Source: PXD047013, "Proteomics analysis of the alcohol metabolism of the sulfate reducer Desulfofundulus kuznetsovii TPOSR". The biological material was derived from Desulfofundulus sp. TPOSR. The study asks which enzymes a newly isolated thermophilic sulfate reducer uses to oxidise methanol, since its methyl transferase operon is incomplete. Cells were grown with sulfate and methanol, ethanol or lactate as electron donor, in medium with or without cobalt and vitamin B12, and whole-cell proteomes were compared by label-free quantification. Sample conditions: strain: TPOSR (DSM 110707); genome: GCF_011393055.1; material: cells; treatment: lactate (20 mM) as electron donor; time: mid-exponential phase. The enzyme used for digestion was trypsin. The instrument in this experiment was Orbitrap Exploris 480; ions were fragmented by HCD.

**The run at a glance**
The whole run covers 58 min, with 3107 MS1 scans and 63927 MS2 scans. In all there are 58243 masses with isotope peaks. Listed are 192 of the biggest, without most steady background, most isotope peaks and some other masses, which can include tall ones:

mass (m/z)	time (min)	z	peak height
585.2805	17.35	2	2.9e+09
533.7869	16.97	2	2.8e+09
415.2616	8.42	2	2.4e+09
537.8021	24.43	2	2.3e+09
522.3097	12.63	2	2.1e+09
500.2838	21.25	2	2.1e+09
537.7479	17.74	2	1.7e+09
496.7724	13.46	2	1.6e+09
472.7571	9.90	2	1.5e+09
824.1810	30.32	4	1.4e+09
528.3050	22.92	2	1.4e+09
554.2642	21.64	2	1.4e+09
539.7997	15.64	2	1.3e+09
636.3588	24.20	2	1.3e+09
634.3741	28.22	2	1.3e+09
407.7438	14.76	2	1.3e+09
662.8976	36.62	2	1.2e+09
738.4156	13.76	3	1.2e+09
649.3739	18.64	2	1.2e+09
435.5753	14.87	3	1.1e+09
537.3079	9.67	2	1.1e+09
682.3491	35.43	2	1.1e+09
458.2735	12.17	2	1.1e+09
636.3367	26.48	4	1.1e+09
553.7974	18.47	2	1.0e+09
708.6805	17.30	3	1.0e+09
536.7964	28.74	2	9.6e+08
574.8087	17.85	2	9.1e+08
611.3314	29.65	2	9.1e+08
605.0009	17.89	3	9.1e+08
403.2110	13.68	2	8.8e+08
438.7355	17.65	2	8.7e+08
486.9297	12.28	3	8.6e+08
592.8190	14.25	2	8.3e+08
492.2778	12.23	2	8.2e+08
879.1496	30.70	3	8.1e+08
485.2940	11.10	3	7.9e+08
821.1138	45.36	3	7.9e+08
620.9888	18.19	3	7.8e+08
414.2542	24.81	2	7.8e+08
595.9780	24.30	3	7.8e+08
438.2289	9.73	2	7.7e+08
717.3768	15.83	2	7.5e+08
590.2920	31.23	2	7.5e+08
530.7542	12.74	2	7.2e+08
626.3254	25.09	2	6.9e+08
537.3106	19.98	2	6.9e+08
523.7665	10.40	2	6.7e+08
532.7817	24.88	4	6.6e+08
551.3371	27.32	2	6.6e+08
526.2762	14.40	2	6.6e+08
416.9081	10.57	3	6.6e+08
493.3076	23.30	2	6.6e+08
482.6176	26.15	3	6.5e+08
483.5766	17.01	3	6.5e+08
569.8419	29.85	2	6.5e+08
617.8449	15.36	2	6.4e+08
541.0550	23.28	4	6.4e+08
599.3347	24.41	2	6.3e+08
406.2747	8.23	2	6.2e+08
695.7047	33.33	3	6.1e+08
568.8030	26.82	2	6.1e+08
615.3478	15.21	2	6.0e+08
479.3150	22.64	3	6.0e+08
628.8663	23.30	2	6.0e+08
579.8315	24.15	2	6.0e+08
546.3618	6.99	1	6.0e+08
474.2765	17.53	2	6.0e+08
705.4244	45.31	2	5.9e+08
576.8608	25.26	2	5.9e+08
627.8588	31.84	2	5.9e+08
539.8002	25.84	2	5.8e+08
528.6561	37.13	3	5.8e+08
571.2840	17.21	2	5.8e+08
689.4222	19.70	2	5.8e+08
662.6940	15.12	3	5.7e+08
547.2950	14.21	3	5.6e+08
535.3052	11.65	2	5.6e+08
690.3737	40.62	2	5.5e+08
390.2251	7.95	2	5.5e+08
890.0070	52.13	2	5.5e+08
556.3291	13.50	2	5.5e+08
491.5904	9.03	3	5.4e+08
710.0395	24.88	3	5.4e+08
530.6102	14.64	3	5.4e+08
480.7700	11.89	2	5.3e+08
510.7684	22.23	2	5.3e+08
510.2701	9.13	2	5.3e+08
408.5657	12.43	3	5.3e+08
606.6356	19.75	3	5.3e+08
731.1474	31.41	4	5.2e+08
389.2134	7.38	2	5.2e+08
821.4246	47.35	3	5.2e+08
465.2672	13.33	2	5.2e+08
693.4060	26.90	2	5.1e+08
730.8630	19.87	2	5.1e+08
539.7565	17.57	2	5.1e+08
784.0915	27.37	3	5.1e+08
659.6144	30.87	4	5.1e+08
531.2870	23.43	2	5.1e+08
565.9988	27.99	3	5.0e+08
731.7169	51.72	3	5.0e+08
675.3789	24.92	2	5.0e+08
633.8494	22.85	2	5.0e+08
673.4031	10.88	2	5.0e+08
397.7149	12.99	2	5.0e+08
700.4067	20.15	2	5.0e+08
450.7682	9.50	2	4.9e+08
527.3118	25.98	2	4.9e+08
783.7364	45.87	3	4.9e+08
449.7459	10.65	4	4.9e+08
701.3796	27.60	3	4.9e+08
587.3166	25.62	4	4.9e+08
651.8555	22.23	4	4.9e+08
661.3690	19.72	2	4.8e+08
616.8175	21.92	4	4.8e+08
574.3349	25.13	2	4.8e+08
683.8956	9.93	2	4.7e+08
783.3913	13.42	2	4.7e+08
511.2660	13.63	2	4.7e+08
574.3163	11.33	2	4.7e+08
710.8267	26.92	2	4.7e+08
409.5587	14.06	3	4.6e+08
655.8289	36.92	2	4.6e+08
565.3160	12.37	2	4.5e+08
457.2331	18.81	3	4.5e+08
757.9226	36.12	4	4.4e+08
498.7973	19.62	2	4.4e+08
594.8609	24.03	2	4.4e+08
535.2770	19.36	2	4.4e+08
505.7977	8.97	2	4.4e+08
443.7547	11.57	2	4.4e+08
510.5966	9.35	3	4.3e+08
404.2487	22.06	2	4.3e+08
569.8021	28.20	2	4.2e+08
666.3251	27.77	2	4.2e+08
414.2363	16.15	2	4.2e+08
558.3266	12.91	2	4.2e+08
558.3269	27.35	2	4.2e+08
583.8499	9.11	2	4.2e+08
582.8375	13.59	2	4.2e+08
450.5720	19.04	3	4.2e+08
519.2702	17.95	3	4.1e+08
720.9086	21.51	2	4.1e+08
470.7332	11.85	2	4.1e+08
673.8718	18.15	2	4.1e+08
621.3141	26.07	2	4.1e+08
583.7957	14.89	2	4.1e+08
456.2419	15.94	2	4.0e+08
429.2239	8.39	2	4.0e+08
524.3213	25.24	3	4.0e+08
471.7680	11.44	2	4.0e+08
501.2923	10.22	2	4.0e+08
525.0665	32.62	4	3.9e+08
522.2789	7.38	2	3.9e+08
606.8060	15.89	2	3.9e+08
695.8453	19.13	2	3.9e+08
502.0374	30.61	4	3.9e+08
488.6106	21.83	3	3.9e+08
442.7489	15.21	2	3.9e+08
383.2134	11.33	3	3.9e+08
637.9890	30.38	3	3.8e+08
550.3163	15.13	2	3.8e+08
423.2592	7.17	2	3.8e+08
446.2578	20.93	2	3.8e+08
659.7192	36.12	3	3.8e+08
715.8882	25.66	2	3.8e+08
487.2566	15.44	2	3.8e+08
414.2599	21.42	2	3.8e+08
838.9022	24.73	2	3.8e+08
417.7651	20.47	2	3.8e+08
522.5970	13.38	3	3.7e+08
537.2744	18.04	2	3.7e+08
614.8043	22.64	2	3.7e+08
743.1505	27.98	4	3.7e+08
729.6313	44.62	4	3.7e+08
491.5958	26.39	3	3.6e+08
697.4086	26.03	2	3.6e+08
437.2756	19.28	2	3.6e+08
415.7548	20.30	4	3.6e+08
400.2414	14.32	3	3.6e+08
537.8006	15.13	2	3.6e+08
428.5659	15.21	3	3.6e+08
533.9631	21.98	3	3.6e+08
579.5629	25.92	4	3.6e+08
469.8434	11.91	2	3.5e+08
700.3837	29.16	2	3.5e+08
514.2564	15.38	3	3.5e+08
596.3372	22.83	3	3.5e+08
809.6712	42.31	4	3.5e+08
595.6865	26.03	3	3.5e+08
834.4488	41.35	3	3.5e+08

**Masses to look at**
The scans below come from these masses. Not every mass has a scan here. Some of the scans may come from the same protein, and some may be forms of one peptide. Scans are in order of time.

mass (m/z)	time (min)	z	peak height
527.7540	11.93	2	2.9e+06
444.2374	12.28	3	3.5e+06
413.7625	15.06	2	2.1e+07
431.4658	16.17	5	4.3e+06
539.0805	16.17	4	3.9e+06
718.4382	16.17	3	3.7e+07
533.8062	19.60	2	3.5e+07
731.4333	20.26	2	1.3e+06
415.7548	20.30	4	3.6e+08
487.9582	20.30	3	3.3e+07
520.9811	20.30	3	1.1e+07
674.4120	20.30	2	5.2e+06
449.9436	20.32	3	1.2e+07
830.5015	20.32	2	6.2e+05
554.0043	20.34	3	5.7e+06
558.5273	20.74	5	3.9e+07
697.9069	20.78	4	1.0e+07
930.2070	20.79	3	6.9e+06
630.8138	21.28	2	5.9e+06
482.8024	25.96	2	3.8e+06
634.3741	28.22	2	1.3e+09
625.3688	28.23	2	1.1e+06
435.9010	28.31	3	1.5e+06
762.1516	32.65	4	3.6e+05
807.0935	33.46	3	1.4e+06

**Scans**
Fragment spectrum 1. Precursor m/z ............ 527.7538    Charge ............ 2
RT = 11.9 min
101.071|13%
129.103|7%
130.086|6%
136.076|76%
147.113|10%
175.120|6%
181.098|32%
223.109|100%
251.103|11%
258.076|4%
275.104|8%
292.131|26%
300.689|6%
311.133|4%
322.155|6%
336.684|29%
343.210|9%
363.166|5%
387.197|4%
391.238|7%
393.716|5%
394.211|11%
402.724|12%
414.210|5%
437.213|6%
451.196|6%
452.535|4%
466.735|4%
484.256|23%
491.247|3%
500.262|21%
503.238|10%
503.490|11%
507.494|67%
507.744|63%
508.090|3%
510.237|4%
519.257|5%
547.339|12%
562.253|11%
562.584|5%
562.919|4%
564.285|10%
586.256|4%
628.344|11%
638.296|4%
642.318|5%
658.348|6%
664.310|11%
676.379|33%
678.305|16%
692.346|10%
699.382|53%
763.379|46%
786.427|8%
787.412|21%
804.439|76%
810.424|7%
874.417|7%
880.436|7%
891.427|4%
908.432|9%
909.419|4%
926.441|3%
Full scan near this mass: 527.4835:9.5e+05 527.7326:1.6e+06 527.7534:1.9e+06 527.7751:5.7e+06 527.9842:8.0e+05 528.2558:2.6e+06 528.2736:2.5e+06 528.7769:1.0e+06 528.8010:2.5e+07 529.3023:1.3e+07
Identified fragments: 175.120: y1 +R; 322.155: y2 +M[+15.9949]; 451.196: y3 +E; 564.285: y4 +I; 692.346: y5 +Q; 763.379: y6 +A; 891.427: y7 +Q; 292.131: b2 +YQ; 363.166: b3 +A; 628.344: y5-CH4SO; 699.382: y6-CH4SO; 874.417: y7-NH3; 437.213: y7-H2O^2+; 275.104: b2-NH3; 101.071: imm Q; 136.076: imm Y
Sequence: YQAQIEM[+15.9949]R, 99%
Source protein: ATP synthase subunit alpha (atpA, A0A1M6HP06, Desulfofundulus thermosubterraneus)

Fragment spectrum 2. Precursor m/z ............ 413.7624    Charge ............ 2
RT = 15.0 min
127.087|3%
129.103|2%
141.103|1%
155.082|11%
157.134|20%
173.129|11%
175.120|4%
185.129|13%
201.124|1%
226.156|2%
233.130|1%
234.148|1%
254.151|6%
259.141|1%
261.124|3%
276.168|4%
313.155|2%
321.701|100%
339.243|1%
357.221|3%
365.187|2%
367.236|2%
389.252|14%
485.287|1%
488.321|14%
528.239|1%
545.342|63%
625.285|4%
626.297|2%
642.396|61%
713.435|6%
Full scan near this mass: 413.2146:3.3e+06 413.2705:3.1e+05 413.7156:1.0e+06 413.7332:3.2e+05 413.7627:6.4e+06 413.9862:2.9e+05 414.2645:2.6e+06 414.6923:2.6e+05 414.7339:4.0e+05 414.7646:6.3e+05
Identified fragments: 175.120: y1 +R; 276.168: y2 +T; 389.252: y3 +I; 488.321: y4 +V; 545.342: y5 +G; 642.396: y6 +P; 321.701: y6^2+; 713.435: y7 +A; 357.221: y7^2+; 185.129: b2 +IA; 259.141: y2-NH3; 157.134: a2; 127.087: internal PG-CO; 155.082: internal PG; 254.151: internal PGV; 367.236: internal PGVI
Sequence: IAPGVITR, 99%
Source protein: ATP synthase subunit alpha (atpA, A0A1M6HP06, Desulfofundulus thermosubterraneus)

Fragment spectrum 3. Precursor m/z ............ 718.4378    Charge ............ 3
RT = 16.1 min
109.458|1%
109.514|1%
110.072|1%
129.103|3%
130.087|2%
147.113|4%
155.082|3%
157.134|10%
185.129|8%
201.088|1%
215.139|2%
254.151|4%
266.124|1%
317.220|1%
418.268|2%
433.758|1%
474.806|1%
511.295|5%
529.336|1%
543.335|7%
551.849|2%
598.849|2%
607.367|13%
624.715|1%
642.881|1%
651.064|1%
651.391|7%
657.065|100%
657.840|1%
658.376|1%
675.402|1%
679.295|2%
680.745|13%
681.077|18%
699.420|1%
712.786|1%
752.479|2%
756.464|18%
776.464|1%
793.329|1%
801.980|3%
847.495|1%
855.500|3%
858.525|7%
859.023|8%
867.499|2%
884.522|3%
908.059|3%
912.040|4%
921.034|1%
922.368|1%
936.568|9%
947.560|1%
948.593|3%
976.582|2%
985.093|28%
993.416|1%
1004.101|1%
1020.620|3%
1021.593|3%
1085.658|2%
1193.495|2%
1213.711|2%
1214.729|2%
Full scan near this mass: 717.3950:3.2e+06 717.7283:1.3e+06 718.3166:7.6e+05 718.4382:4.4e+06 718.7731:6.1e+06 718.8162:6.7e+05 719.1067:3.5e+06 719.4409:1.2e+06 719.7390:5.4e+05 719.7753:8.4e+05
Against scan 2, this peptide measures about 1326.78 Da heavier. Recurring here: that scan's b2. Moved by the same mass, divided by the ion's charge: scan 2's y6^2+ to 985.093 (y18^2+ here), y7^2+ to 1020.620 (y19^2+ here).
Identified fragments: 147.113: y1 +K; 317.220: y3 +GL; 418.268: y4 +T; 756.464: y7 +PLQ; 884.522: y8 +Q; 1021.593: y9 +H; 511.295: y9^2+; 801.980: y14^2+; 858.525: y15^2+ +I; 908.059: y16^2+ +V; 936.568: y17^2+ +G; 624.715: y17^3+; 985.093: y18^2+ +P; 657.065: y18^3+; 1020.620: y19^2+ +A; 680.745: y19^3+; 185.129: b2 +IA; 699.420: b13^2+; 947.560: b18^2+; 1004.101: b19^2+ +L; 129.103: y1-H2O; 130.087: y1-NH3; 867.499: y8-NH3; 433.758: y8-H2O^2+; 976.582: y18-NH3^2+; 157.134: a2; 254.151: internal PGV; 110.072: imm H; 681.077: y19^3+ isotope; 859.023: y15^2+ isotope
Sequence: IAPGVITRKPVHQPLQTGLK, 99%
Source protein: ATP synthase subunit alpha (atpA, A0A1M6HP06, Desulfofundulus thermosubterraneus)

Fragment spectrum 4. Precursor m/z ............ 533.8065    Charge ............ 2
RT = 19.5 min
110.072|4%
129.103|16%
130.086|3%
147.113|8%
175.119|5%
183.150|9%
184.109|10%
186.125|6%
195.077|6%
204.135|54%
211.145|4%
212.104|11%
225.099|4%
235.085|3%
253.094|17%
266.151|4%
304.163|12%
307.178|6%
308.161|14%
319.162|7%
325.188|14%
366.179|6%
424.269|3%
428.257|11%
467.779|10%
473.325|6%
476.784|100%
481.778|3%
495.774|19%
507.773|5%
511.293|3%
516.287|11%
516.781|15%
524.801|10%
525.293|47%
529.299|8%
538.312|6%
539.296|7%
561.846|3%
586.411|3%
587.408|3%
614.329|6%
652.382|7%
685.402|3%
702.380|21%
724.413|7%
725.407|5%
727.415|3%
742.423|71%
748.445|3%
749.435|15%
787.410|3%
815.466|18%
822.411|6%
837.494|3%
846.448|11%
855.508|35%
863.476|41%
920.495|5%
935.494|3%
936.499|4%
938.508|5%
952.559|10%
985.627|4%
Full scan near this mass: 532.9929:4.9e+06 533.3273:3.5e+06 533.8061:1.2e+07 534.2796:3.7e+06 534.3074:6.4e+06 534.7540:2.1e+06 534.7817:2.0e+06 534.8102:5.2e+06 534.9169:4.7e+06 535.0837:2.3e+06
Identified fragments: 147.113: y1 +K; 204.135: y2 +G; 319.162: y3 +D; 529.299: y5 +PL; 685.402: y6 +R; 742.423: y7 +G; 855.508: y8 +L; 428.257: y8^2+; 952.559: y9 +P; 476.784: y9^2+; 212.104: b2 +NP; 325.188: b3 +L; 538.312: b5 +GR; 748.445: b7 +PL; 863.476: b8 +D; 920.495: b9 +G; 129.103: y1-H2O; 130.086: y1-NH3; 186.125: y2-H2O; 511.293: y5-H2O; 724.413: y7-H2O; 837.494: y8-H2O; 467.779: y9-H2O^2+; 195.077: b2-NH3; 307.178: b3-H2O; 308.161: b3-NH3; 846.448: b8-NH3; 184.109: a2; 524.801: p-H2O^2+; 525.293: p-NH3^2+; 183.150: internal PL-CO; 211.145: internal PL; 424.269: internal PLGR
Sequence: NPLGRPLDGK, 99%
Source protein: ATP synthase subunit alpha (atpA, A0A1M6HP06, Desulfofundulus thermosubterraneus)

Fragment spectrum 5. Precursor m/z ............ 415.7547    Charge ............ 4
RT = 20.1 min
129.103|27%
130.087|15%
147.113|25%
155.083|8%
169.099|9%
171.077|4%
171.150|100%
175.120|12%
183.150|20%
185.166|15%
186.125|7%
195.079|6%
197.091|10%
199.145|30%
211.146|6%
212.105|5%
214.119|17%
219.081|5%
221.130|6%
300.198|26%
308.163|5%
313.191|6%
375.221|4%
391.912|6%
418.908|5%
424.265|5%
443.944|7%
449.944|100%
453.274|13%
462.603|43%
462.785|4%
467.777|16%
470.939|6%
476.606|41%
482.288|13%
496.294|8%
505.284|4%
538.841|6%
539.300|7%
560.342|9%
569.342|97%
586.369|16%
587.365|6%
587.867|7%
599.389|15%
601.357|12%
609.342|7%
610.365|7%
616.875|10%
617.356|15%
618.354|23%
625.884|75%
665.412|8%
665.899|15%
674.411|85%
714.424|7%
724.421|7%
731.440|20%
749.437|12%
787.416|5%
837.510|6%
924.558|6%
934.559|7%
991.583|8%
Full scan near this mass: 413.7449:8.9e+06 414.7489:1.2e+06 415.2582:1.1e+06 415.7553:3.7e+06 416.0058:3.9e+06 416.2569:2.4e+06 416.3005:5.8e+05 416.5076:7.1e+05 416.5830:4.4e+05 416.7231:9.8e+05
Identified fragments: 147.113: y1 +K; 599.389: y6; 300.198: y6^2+; 714.424: y7 +D; 924.558: y9 +PL; 462.785: y9^2+; 569.342: y11^2+ +GR; 625.884: y12^2+ +L; 674.411: y13^2+ +P; 449.944: y13^3+; 731.440: y14^2+ +N; 199.145: b2 +VV; 313.191: b3 +N; 129.103: y1-H2O; 130.087: y1-NH3; 560.342: y11-H2O^2+; 616.875: y12-H2O^2+; 665.412: y13-H2O^2+; 665.899: y13-NH3^2+; 171.150: a2; 155.083: internal GP; 183.150: internal PL-CO; 186.125: internal GK; 211.146: internal PL; 212.105: internal NP; 214.119: internal VN
Sequence: VVNPLGRPLDGKGPIK, 99%
Source protein: ATP synthase subunit alpha (atpA, A0A1M6HP06, Desulfofundulus thermosubterraneus)

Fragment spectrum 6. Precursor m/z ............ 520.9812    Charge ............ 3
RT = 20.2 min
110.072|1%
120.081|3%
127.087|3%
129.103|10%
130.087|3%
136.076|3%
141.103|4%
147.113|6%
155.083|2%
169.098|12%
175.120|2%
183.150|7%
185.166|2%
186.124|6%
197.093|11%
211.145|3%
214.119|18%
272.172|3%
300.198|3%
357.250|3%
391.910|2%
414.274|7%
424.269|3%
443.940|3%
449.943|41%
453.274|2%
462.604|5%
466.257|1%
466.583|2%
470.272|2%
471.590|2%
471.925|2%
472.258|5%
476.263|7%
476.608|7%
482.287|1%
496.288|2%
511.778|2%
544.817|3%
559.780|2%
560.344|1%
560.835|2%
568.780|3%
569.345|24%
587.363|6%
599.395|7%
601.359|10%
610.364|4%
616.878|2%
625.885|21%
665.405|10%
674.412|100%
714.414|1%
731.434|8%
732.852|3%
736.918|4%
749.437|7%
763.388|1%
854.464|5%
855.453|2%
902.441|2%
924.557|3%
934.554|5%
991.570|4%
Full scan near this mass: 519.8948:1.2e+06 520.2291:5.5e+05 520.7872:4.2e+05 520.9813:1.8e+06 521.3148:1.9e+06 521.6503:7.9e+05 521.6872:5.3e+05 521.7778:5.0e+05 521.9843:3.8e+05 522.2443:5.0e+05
Relative to scan 5, this peptide measures about 99.07 Da lighter. The two peak together, so the shorter may have broken off the longer in the ion source. Recurring here: scan 5's y6^2+, y7, y9, y11^2+, y12^2+, y13^2+, y13^3+ and y14^2+. Moved by the same mass: that scan's b3 to 214.119 (b2 here).
Identified fragments: 147.113: y1 +K; 357.250: y3 +PI; 414.274: y4 +G; 599.395: y6 +GK; 300.198: y6^2+; 714.414: y7 +D; 924.557: y9 +PL; 569.345: y11^2+ +GR; 625.885: y12^2+ +L; 674.412: y13^2+ +P; 449.943: y13^3+; 731.434: y14^2+ +N; 214.119: b2 +VN; 129.103: y1-H2O; 130.087: y1-NH3; 560.344: y11-H2O^2+; 560.835: y11-NH3^2+; 616.878: y12-H2O^2+; 665.405: y13-H2O^2+; 197.093: b2-NH3; 186.124: a2; 127.087: internal GP-CO; 155.083: internal GP; 183.150: internal PL-CO; 211.145: internal PL; 424.269: internal PLGR
Sequence: VNPLGRPLDGKGPIK, 99%
Source protein: ATP synthase subunit alpha (atpA, A0A1M6HP06, Desulfofundulus thermosubterraneus)

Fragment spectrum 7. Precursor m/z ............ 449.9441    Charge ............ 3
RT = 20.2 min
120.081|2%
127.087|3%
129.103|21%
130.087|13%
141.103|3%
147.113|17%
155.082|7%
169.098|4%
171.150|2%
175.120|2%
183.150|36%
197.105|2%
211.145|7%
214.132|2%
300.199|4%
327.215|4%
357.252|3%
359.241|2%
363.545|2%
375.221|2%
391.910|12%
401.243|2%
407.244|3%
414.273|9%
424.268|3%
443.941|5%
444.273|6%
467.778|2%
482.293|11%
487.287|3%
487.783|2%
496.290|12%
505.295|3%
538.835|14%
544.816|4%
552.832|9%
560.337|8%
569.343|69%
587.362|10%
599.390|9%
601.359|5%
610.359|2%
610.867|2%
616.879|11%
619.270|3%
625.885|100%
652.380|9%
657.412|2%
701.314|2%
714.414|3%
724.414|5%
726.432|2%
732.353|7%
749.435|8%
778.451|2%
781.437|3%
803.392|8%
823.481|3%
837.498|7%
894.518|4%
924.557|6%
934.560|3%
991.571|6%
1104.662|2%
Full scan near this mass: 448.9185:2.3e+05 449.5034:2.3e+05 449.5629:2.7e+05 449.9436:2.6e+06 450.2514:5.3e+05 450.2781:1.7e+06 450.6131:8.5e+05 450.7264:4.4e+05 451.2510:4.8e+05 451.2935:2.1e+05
Against scan 6, this peptide measures about 213.11 Da lighter. The two peak together, so the shorter may have broken off the longer in the ion source. The peaks in common include that scan's y3, y4, y6, y6^2+, y7, y9, y11^2+ and y12^2+.
Identified fragments: 147.113: y1 +K; 357.252: y3 +PI; 414.273: y4 +G; 599.390: y6 +GK; 300.199: y6^2+; 714.414: y7 +D; 924.557: y9 +PL; 569.343: y11^2+ +GR; 625.885: y12^2+ +L; 211.145: b2 +PL; 424.268: b4 +GR; 749.435: b7 +PLD; 375.221: b7^2+; 467.778: b9^2+ +GK; 991.571: b10 +G; 496.290: b10^2+; 544.816: b11^2+ +P; 601.359: b12^2+ +I; 129.103: y1-H2O; 130.087: y1-NH3; 560.337: y11-H2O^2+; 616.879: y12-H2O^2+; 407.244: b4-NH3; 487.287: b10-H2O^2+; 183.150: a2; 443.941: p-H2O^3+; 127.087: internal GP-CO; 155.082: internal GP; 214.132: internal GR; 327.215: internal LGR; 444.273: p-H2O^3+ isotope
Sequence: PLGRPLDGKGPIK, 99%
Source protein: ATP synthase subunit alpha (atpA, A0A1M6HP06, Desulfofundulus thermosubterraneus)

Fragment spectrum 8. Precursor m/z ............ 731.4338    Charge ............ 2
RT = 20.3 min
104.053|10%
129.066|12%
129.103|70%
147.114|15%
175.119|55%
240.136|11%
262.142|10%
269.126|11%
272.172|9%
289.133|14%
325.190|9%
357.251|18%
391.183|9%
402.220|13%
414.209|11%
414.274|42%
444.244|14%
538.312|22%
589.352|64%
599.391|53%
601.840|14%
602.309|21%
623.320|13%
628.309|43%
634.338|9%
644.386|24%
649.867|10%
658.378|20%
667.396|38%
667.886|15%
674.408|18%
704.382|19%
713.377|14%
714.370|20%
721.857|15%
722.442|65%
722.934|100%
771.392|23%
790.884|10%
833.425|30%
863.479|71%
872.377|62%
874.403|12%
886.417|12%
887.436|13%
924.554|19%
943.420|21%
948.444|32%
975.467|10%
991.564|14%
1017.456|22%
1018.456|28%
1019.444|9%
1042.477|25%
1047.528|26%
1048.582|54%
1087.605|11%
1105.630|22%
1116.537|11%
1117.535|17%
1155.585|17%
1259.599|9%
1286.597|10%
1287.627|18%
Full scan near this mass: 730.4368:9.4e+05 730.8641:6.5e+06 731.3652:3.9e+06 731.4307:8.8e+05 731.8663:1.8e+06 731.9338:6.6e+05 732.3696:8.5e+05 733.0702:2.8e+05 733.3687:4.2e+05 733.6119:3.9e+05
Compared with scan 6, the neutral mass is about 99.07 Da lighter. Recurring here: scan 6's y1, y3, y4, y6, y9 and y13^2+.
Identified fragments: 147.114: y1 +K; 357.251: y3 +PI; 414.274: y4 +G; 599.391: y6 +GK; 924.554: y9 +PLD; 674.408: y13^2+; 325.190: b3 +NPL; 538.312: b5 +GR; 863.479: b8 +PLD; 1048.582: b10 +GK; 1105.630: b11 +G; 601.840: b12^2+ +P; 658.378: b13^2+ +I; 129.103: y1-H2O; 1087.605: b11-H2O; 649.867: b13-NH3^2+
Sequence: NPLGRPLDGKGPIK, 99%
Source protein: ATP synthase subunit alpha (atpA, A0A1M6HP06, Desulfofundulus thermosubterraneus)

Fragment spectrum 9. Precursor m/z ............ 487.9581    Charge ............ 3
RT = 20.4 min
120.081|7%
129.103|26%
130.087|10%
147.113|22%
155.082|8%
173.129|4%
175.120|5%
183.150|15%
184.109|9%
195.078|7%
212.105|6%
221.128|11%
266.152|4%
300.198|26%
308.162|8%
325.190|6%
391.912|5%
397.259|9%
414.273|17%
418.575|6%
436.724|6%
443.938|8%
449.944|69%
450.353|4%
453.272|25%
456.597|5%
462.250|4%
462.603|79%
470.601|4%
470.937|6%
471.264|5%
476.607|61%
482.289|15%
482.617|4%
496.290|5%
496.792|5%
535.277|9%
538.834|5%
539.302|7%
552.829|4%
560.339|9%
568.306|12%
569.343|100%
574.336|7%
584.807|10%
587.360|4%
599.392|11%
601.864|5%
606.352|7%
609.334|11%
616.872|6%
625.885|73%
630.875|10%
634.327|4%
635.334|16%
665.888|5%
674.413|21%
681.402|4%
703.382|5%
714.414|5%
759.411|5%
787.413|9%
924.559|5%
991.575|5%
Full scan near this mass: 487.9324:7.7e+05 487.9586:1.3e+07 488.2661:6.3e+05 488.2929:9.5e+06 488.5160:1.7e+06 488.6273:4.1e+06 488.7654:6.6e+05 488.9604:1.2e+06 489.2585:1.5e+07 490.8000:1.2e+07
The same neutral mass as scan 8, at another charge and at about the same time. Shared peaks include scan 8's b3, y1, y4, y6, y9 and y13^2+.
Identified fragments: 147.113: y1 +K; 414.273: y4 +GPI; 599.392: y6 +GK; 300.198: y6^2+; 714.414: y7 +D; 924.559: y9 +PL; 569.343: y11^2+ +GR; 625.885: y12^2+ +L; 674.413: y13^2+ +P; 449.944: y13^3+; 212.105: b2 +NP; 325.190: b3 +L; 129.103: y1-H2O; 130.087: y1-NH3; 560.339: y11-H2O^2+; 616.872: y12-H2O^2+; 195.078: b2-NH3; 308.162: b3-NH3; 184.109: a2; 482.289: p-NH3^3+; 155.082: internal GP
Sequence: NPLGRPLDGKGPIK, 99%
Source protein: ATP synthase subunit alpha (atpA, A0A1M6HP06, Desulfofundulus thermosubterraneus)

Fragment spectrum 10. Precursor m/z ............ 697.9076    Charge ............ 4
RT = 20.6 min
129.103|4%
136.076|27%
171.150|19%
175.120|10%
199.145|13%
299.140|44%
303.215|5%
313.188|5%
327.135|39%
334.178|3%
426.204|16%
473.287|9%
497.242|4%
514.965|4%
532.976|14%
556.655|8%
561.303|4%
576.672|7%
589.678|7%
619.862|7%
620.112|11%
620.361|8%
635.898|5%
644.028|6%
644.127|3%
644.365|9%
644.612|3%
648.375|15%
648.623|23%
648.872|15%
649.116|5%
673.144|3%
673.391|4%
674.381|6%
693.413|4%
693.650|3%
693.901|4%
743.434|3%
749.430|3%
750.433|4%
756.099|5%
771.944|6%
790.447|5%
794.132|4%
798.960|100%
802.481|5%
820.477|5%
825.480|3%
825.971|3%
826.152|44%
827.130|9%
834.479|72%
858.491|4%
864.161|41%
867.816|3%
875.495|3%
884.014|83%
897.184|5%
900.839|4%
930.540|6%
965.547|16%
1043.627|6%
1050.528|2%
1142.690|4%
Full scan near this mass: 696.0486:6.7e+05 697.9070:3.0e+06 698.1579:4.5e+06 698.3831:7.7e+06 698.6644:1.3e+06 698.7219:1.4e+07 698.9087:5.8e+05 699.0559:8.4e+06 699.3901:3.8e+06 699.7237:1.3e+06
Relative to scan 5, the neutral mass is about 1128.61 Da heavier. Shared peaks include scan 5's b2 and b3. Moved by the same mass, divided by the ion's charge: that scan's y13^3+ to 826.152 (y22^3+ here).
Identified fragments: 175.120: y1 +R; 473.287: y7^2+; 743.434: y12^2+; 771.944: y13^2+ +G; 514.965: y13^3+; 576.672: y15^3+ +GK; 756.099: y20^3+; 826.152: y22^3+ +PL; 619.862: y22^4+; 864.161: y23^3+ +N; 648.375: y23^4+; 897.184: y24^3+ +V; 673.144: y24^4+; 199.145: b2 +VV; 313.188: b3 +N; 171.150: a2; 693.650: p-NH3^4+; 620.112: y22^4+ isotope; 620.361: y22^4+ 2nd isotope; 648.623: y23^4+ isotope; 648.872: y23^4+ 2nd isotope; 673.391: y24^4+ isotope; 693.901: p-NH3^4+ isotope
Sequence: VVNPLGRPLDGKGPIKSDKFRPIER, 90%
Source protein: ATP synthase subunit alpha (atpA, A0A1M6HP06, Desulfofundulus thermosubterraneus)

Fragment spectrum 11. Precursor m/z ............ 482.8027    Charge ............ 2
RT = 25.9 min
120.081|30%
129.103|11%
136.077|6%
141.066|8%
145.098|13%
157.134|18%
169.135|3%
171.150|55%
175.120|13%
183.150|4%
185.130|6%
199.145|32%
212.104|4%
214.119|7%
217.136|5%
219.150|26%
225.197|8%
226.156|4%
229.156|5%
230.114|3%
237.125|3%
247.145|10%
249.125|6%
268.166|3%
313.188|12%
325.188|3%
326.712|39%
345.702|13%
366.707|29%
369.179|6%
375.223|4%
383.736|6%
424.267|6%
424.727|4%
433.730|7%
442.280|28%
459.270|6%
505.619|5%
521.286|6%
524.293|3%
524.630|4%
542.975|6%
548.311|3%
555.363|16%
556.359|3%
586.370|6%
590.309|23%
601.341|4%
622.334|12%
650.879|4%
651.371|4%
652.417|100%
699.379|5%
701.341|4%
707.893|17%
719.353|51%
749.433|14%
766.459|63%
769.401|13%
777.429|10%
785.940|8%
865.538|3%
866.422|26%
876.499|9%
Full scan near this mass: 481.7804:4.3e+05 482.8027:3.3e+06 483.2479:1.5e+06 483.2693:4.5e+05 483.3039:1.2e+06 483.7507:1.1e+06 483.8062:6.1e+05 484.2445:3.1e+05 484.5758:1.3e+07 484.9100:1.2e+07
Compared with scan 5, this peptide measures about 695.40 Da lighter. The peaks in common include that scan's b2 and b3. Moved by the same mass, divided by the ion's charge: that scan's y9 to 229.156 (y2 here), y13^2+ to 326.712 (y6^2+ here), y14^2+ to 383.736 (y7^2+ here).
Identified fragments: 229.156: y2 +PL; 442.280: y4 +GR; 555.363: y5 +L; 652.417: y6 +P; 326.712: y6^2+; 766.459: y7 +N; 383.736: y7^2+; 865.538: y8 +V; 199.145: b2 +VV; 313.188: b3 +N; 424.267: y4-H2O; 749.433: y7-NH3; 375.223: y7-NH3^2+; 171.150: a2; 212.104: internal NP; 214.119: internal VN; 268.166: internal PLG; 325.188: internal NPL
Sequence: VVNPLGRPL, 99%
Source protein: ATP synthase subunit alpha (atpA, A0A1M6HP06, Desulfofundulus thermosubterraneus)

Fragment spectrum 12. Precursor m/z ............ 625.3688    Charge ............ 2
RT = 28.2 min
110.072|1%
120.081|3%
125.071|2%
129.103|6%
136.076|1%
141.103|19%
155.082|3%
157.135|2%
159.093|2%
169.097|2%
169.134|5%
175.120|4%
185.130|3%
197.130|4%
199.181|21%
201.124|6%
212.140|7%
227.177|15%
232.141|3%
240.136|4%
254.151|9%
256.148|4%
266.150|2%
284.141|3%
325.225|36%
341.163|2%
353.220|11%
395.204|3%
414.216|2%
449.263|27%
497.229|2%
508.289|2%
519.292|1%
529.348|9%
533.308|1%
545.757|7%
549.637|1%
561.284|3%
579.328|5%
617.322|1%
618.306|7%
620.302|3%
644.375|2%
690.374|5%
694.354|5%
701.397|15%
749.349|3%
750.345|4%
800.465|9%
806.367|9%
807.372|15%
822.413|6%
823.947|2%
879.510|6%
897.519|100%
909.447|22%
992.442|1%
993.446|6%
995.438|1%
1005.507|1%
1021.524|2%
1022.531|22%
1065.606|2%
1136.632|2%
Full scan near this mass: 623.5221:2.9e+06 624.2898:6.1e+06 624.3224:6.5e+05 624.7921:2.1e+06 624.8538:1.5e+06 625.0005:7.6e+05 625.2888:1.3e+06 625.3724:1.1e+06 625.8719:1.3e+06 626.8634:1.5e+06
Identified fragments: 175.120: y1 +R; 232.141: y2 +G; 529.348: y5 +ALI; 644.375: y6 +D; 701.397: y7 +G; 800.465: y8 +V; 897.519: y9 +P; 449.263: y9^2+; 1065.606: y11 +S[-18.0106]V; 533.308: y11^2+; 185.130: b2 +IA; 254.151: b3 +S[-18.0106]; 353.220: b4 +V; 879.510: y9-H2O; 157.135: a2; 325.225: a4; 141.103: internal S[-18.0106]V-CO; 169.097: internal S[-18.0106]V; 169.134: internal VP-CO; 197.130: internal VP; 199.181: internal LI-CO; 227.177: internal LI; 240.136: internal AS[-18.0106]V; 266.150: internal S[-18.0106]VP
Sequence: IAS[-18.0106]VPVGDALIGR, 85%
Source protein: ATP synthase subunit alpha (atpA, A0A1M6HP06, Desulfofundulus thermosubterraneus)

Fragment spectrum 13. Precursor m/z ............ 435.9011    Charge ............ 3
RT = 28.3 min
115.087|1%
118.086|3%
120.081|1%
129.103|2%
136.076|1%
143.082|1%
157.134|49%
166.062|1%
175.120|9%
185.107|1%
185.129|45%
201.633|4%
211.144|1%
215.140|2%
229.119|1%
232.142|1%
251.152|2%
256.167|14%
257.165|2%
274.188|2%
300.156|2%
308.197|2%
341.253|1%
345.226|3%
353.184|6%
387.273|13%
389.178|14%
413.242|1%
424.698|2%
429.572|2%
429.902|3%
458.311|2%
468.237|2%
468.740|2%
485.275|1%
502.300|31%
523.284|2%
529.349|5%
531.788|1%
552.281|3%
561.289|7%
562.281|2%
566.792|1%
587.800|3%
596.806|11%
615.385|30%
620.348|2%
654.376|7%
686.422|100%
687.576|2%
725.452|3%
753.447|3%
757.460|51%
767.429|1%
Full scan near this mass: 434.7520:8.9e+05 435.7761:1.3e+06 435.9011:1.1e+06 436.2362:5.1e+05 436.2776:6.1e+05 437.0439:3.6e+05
Relative to scan 12, this peptide measures about 55.96 Da heavier. Recurring here: that scan's b2, y1, y2 and y5. Moved by the same mass, divided by the ion's charge: scan 12's y11^2+ to 561.289.
Identified fragments: 175.120: y1 +R; 232.142: y2 +G; 345.226: y3 +I; 458.311: y4 +L; 529.349: y5 +A; 468.237: y9^2+; 561.289: y11^2+ +SV; 596.806: y12^2+ +A; 185.129: b2 +IA; 552.281: y11-H2O^2+; 587.800: y12-H2O^2+; 157.134: a2; 429.902: p-H2O^3+; 468.740: y9^2+ isotope
Sequence: IASVPVGDALIGR with a calcium ion in place of two protons (+37.947 Da) (unlocalised), 90%
Source protein: ATP synthase subunit alpha (atpA, A0A1M6HP06, Desulfofundulus thermosubterraneus)

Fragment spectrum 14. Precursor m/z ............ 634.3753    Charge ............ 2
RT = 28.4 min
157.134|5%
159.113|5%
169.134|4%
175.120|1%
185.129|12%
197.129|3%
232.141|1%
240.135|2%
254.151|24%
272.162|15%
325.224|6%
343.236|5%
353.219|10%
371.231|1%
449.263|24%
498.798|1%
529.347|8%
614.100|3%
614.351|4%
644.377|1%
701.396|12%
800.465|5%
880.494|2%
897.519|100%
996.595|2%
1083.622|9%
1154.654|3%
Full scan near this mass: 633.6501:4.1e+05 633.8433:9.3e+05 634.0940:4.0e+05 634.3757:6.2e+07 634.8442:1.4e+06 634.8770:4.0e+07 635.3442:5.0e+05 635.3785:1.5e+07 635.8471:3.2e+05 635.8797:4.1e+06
Compared with scan 12, the neutral mass is about 18.01 Da heavier. Recurring here: that scan's y1, y2, y5, y6, y7, y8, y9 and y9^2+. Moved by the same mass: that scan's b3 to 272.162, b4 to 371.231, y11 to 1083.622.
Identified fragments: 175.120: y1 +R; 232.141: y2 +G; 529.347: y5 +ALI; 644.377: y6 +D; 701.396: y7 +G; 800.465: y8 +V; 897.519: y9 +P; 449.263: y9^2+; 996.595: y10 +V; 498.798: y10^2+; 1083.622: y11 +S; 1154.654: y12 +A; 185.129: b2 +IA; 272.162: b3 +S; 371.231: b4 +V; 880.494: y9-NH3; 254.151: b3-H2O; 353.219: b4-H2O; 157.134: a2; 343.236: a4; 169.134: internal VP-CO; 197.129: internal VP
Sequence: IASVPVGDALIGR, 99%
Source protein: ATP synthase subunit alpha (atpA, A0A1M6HP06, Desulfofundulus thermosubterraneus)

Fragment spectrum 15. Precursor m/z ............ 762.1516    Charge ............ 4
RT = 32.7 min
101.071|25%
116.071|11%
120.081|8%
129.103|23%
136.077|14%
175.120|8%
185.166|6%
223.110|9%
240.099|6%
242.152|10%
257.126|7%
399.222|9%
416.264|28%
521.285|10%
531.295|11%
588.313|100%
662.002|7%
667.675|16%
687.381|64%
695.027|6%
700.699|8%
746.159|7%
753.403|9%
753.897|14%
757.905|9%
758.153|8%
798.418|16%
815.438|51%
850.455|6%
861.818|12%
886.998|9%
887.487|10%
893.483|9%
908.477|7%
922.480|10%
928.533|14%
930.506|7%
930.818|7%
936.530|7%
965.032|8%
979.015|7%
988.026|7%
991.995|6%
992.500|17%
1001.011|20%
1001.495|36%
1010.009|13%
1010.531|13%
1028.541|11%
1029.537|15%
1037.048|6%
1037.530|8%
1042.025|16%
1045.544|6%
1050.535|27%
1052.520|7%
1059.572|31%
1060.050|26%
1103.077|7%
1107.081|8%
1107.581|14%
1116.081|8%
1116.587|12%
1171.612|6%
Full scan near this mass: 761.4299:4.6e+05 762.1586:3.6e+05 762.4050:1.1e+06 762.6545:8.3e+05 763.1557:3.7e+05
Identified fragments: 175.120: y1 +R; 416.264: y4 +GIA; 531.295: y5 +D; 588.313: y6 +G; 687.381: y7 +V; 815.438: y8 +Q; 928.533: y9 +I; 908.477: y17^2+; 965.032: y18^2+ +I; 930.506: y25^3+; 257.126: b2 +QQ; 1010.009: b17^2+; 1116.081: b19^2+ +VI; 798.418: y8-NH3; 399.222: y8-H2O^2+; 240.099: b2-NH3; 1001.011: b17-H2O^2+; 1001.495: b17-NH3^2+; 1050.535: b18-H2O^2+; 1107.081: b19-H2O^2+; 1107.581: b19-NH3^2+; 1171.612: b20-NH3^2+; 101.071: a1; 757.905: p-NH3^4+; 242.152: internal QI; 136.077: imm Y; 758.153: p-NH3^4+ isotope; 1116.587: b19^2+ isotope
Sequence: QQIEKYQAQIEMRDVGTVIQVGDGIAR, 90%
Source protein: ATP synthase subunit alpha (atpA, A0A1M6HP06, Desulfofundulus thermosubterraneus)

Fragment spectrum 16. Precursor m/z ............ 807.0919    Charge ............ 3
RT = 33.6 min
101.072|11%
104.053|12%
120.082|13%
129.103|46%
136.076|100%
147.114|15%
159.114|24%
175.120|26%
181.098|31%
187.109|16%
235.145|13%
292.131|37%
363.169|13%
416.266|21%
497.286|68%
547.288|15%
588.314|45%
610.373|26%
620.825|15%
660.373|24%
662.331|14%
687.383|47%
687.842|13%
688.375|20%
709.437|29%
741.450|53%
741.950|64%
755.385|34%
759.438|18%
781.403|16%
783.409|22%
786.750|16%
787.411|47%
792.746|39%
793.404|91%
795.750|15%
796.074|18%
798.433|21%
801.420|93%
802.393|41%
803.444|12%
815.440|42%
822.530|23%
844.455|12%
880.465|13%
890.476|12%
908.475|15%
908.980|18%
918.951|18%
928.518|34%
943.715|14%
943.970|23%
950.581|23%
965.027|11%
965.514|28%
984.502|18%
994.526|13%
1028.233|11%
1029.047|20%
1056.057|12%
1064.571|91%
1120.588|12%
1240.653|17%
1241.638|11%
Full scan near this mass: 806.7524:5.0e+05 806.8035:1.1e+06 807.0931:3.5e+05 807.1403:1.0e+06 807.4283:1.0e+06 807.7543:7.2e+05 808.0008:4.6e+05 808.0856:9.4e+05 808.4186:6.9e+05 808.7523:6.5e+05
Against scan 15, this peptide measures about 626.32 Da lighter. Shared peaks include scan 15's y1, y4, y6, y7, y8, y9, y17^2+ and y18^2+.
Identified fragments: 175.120: y1 +R; 416.266: y4 +GIA; 588.314: y6 +GD; 687.383: y7 +V; 815.440: y8 +Q; 928.518: y9 +I; 908.475: y17^2+; 965.027: y18^2+ +I; 1029.047: y19^2+ +Q; 1064.571: y20^2+ +A; 292.131: b2 +YQ; 363.169: b3 +A; 1056.057: y20-NH3^2+; 687.842: b12-H2O^2+; 801.420: p-NH3^3+; 101.072: imm Q; 104.053: imm M; 136.076: imm Y; 908.980: y17^2+ isotope
Sequence: YQAQIEMRDVGTVIQVGDGIAR, 90%
Source protein: ATP synthase subunit alpha (atpA, A0A1M6HP06, Desulfofundulus thermosubterraneus)

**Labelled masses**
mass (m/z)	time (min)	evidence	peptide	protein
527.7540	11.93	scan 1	YQAQIEM[+15.9949]R	atpA
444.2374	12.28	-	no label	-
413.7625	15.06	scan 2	IAPGVITR	atpA
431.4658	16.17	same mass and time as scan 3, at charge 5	IAPGVITRKPVHQPLQTGLK	atpA
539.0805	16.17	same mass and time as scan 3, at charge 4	IAPGVITRKPVHQPLQTGLK	atpA
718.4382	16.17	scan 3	IAPGVITRKPVHQPLQTGLK	atpA
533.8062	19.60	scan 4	NPLGRPLDGK	atpA
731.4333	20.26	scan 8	NPLGRPLDGKGPIK	atpA
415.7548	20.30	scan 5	VVNPLGRPLDGKGPIK	atpA
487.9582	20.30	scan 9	NPLGRPLDGKGPIK	atpA
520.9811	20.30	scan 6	VNPLGRPLDGKGPIK	atpA
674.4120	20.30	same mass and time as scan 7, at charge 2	PLGRPLDGKGPIK	atpA
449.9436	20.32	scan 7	PLGRPLDGKGPIK	atpA
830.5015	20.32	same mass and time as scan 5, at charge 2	VVNPLGRPLDGKGPIK	atpA
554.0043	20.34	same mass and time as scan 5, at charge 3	VVNPLGRPLDGKGPIK	atpA
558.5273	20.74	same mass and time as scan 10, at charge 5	VVNPLGRPLDGKGPIKSDKFRPIER	atpA
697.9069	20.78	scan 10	VVNPLGRPLDGKGPIKSDKFRPIER	atpA
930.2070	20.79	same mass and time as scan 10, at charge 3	VVNPLGRPLDGKGPIKSDKFRPIER	atpA
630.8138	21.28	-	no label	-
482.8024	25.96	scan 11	VVNPLGRPL	atpA
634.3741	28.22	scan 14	IASVPVGDALIGR	atpA
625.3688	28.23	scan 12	IAS[-18.0106]VPVGDALIGR	atpA
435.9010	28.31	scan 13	IASVPVGDALIGR, carrying a calcium ion in place of two protons (+37.947 Da) at an undetermined site	atpA
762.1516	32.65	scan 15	QQIEKYQAQIEMRDVGTVIQVGDGIAR	atpA
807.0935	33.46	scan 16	YQAQIEMRDVGTVIQVGDGIAR	atpA

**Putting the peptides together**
- Scans 1, 2, 3, 4, 5, 6, 7, 8, 9, 10, 11, 12, 13, 14, 15 and 16: 13 peptides of ATP synthase subunit alpha (atpA, A0A1M6HP06, Desulfofundulus thermosubterraneus). These scans cover residues 12-38 and 98-155 of its 509 residues.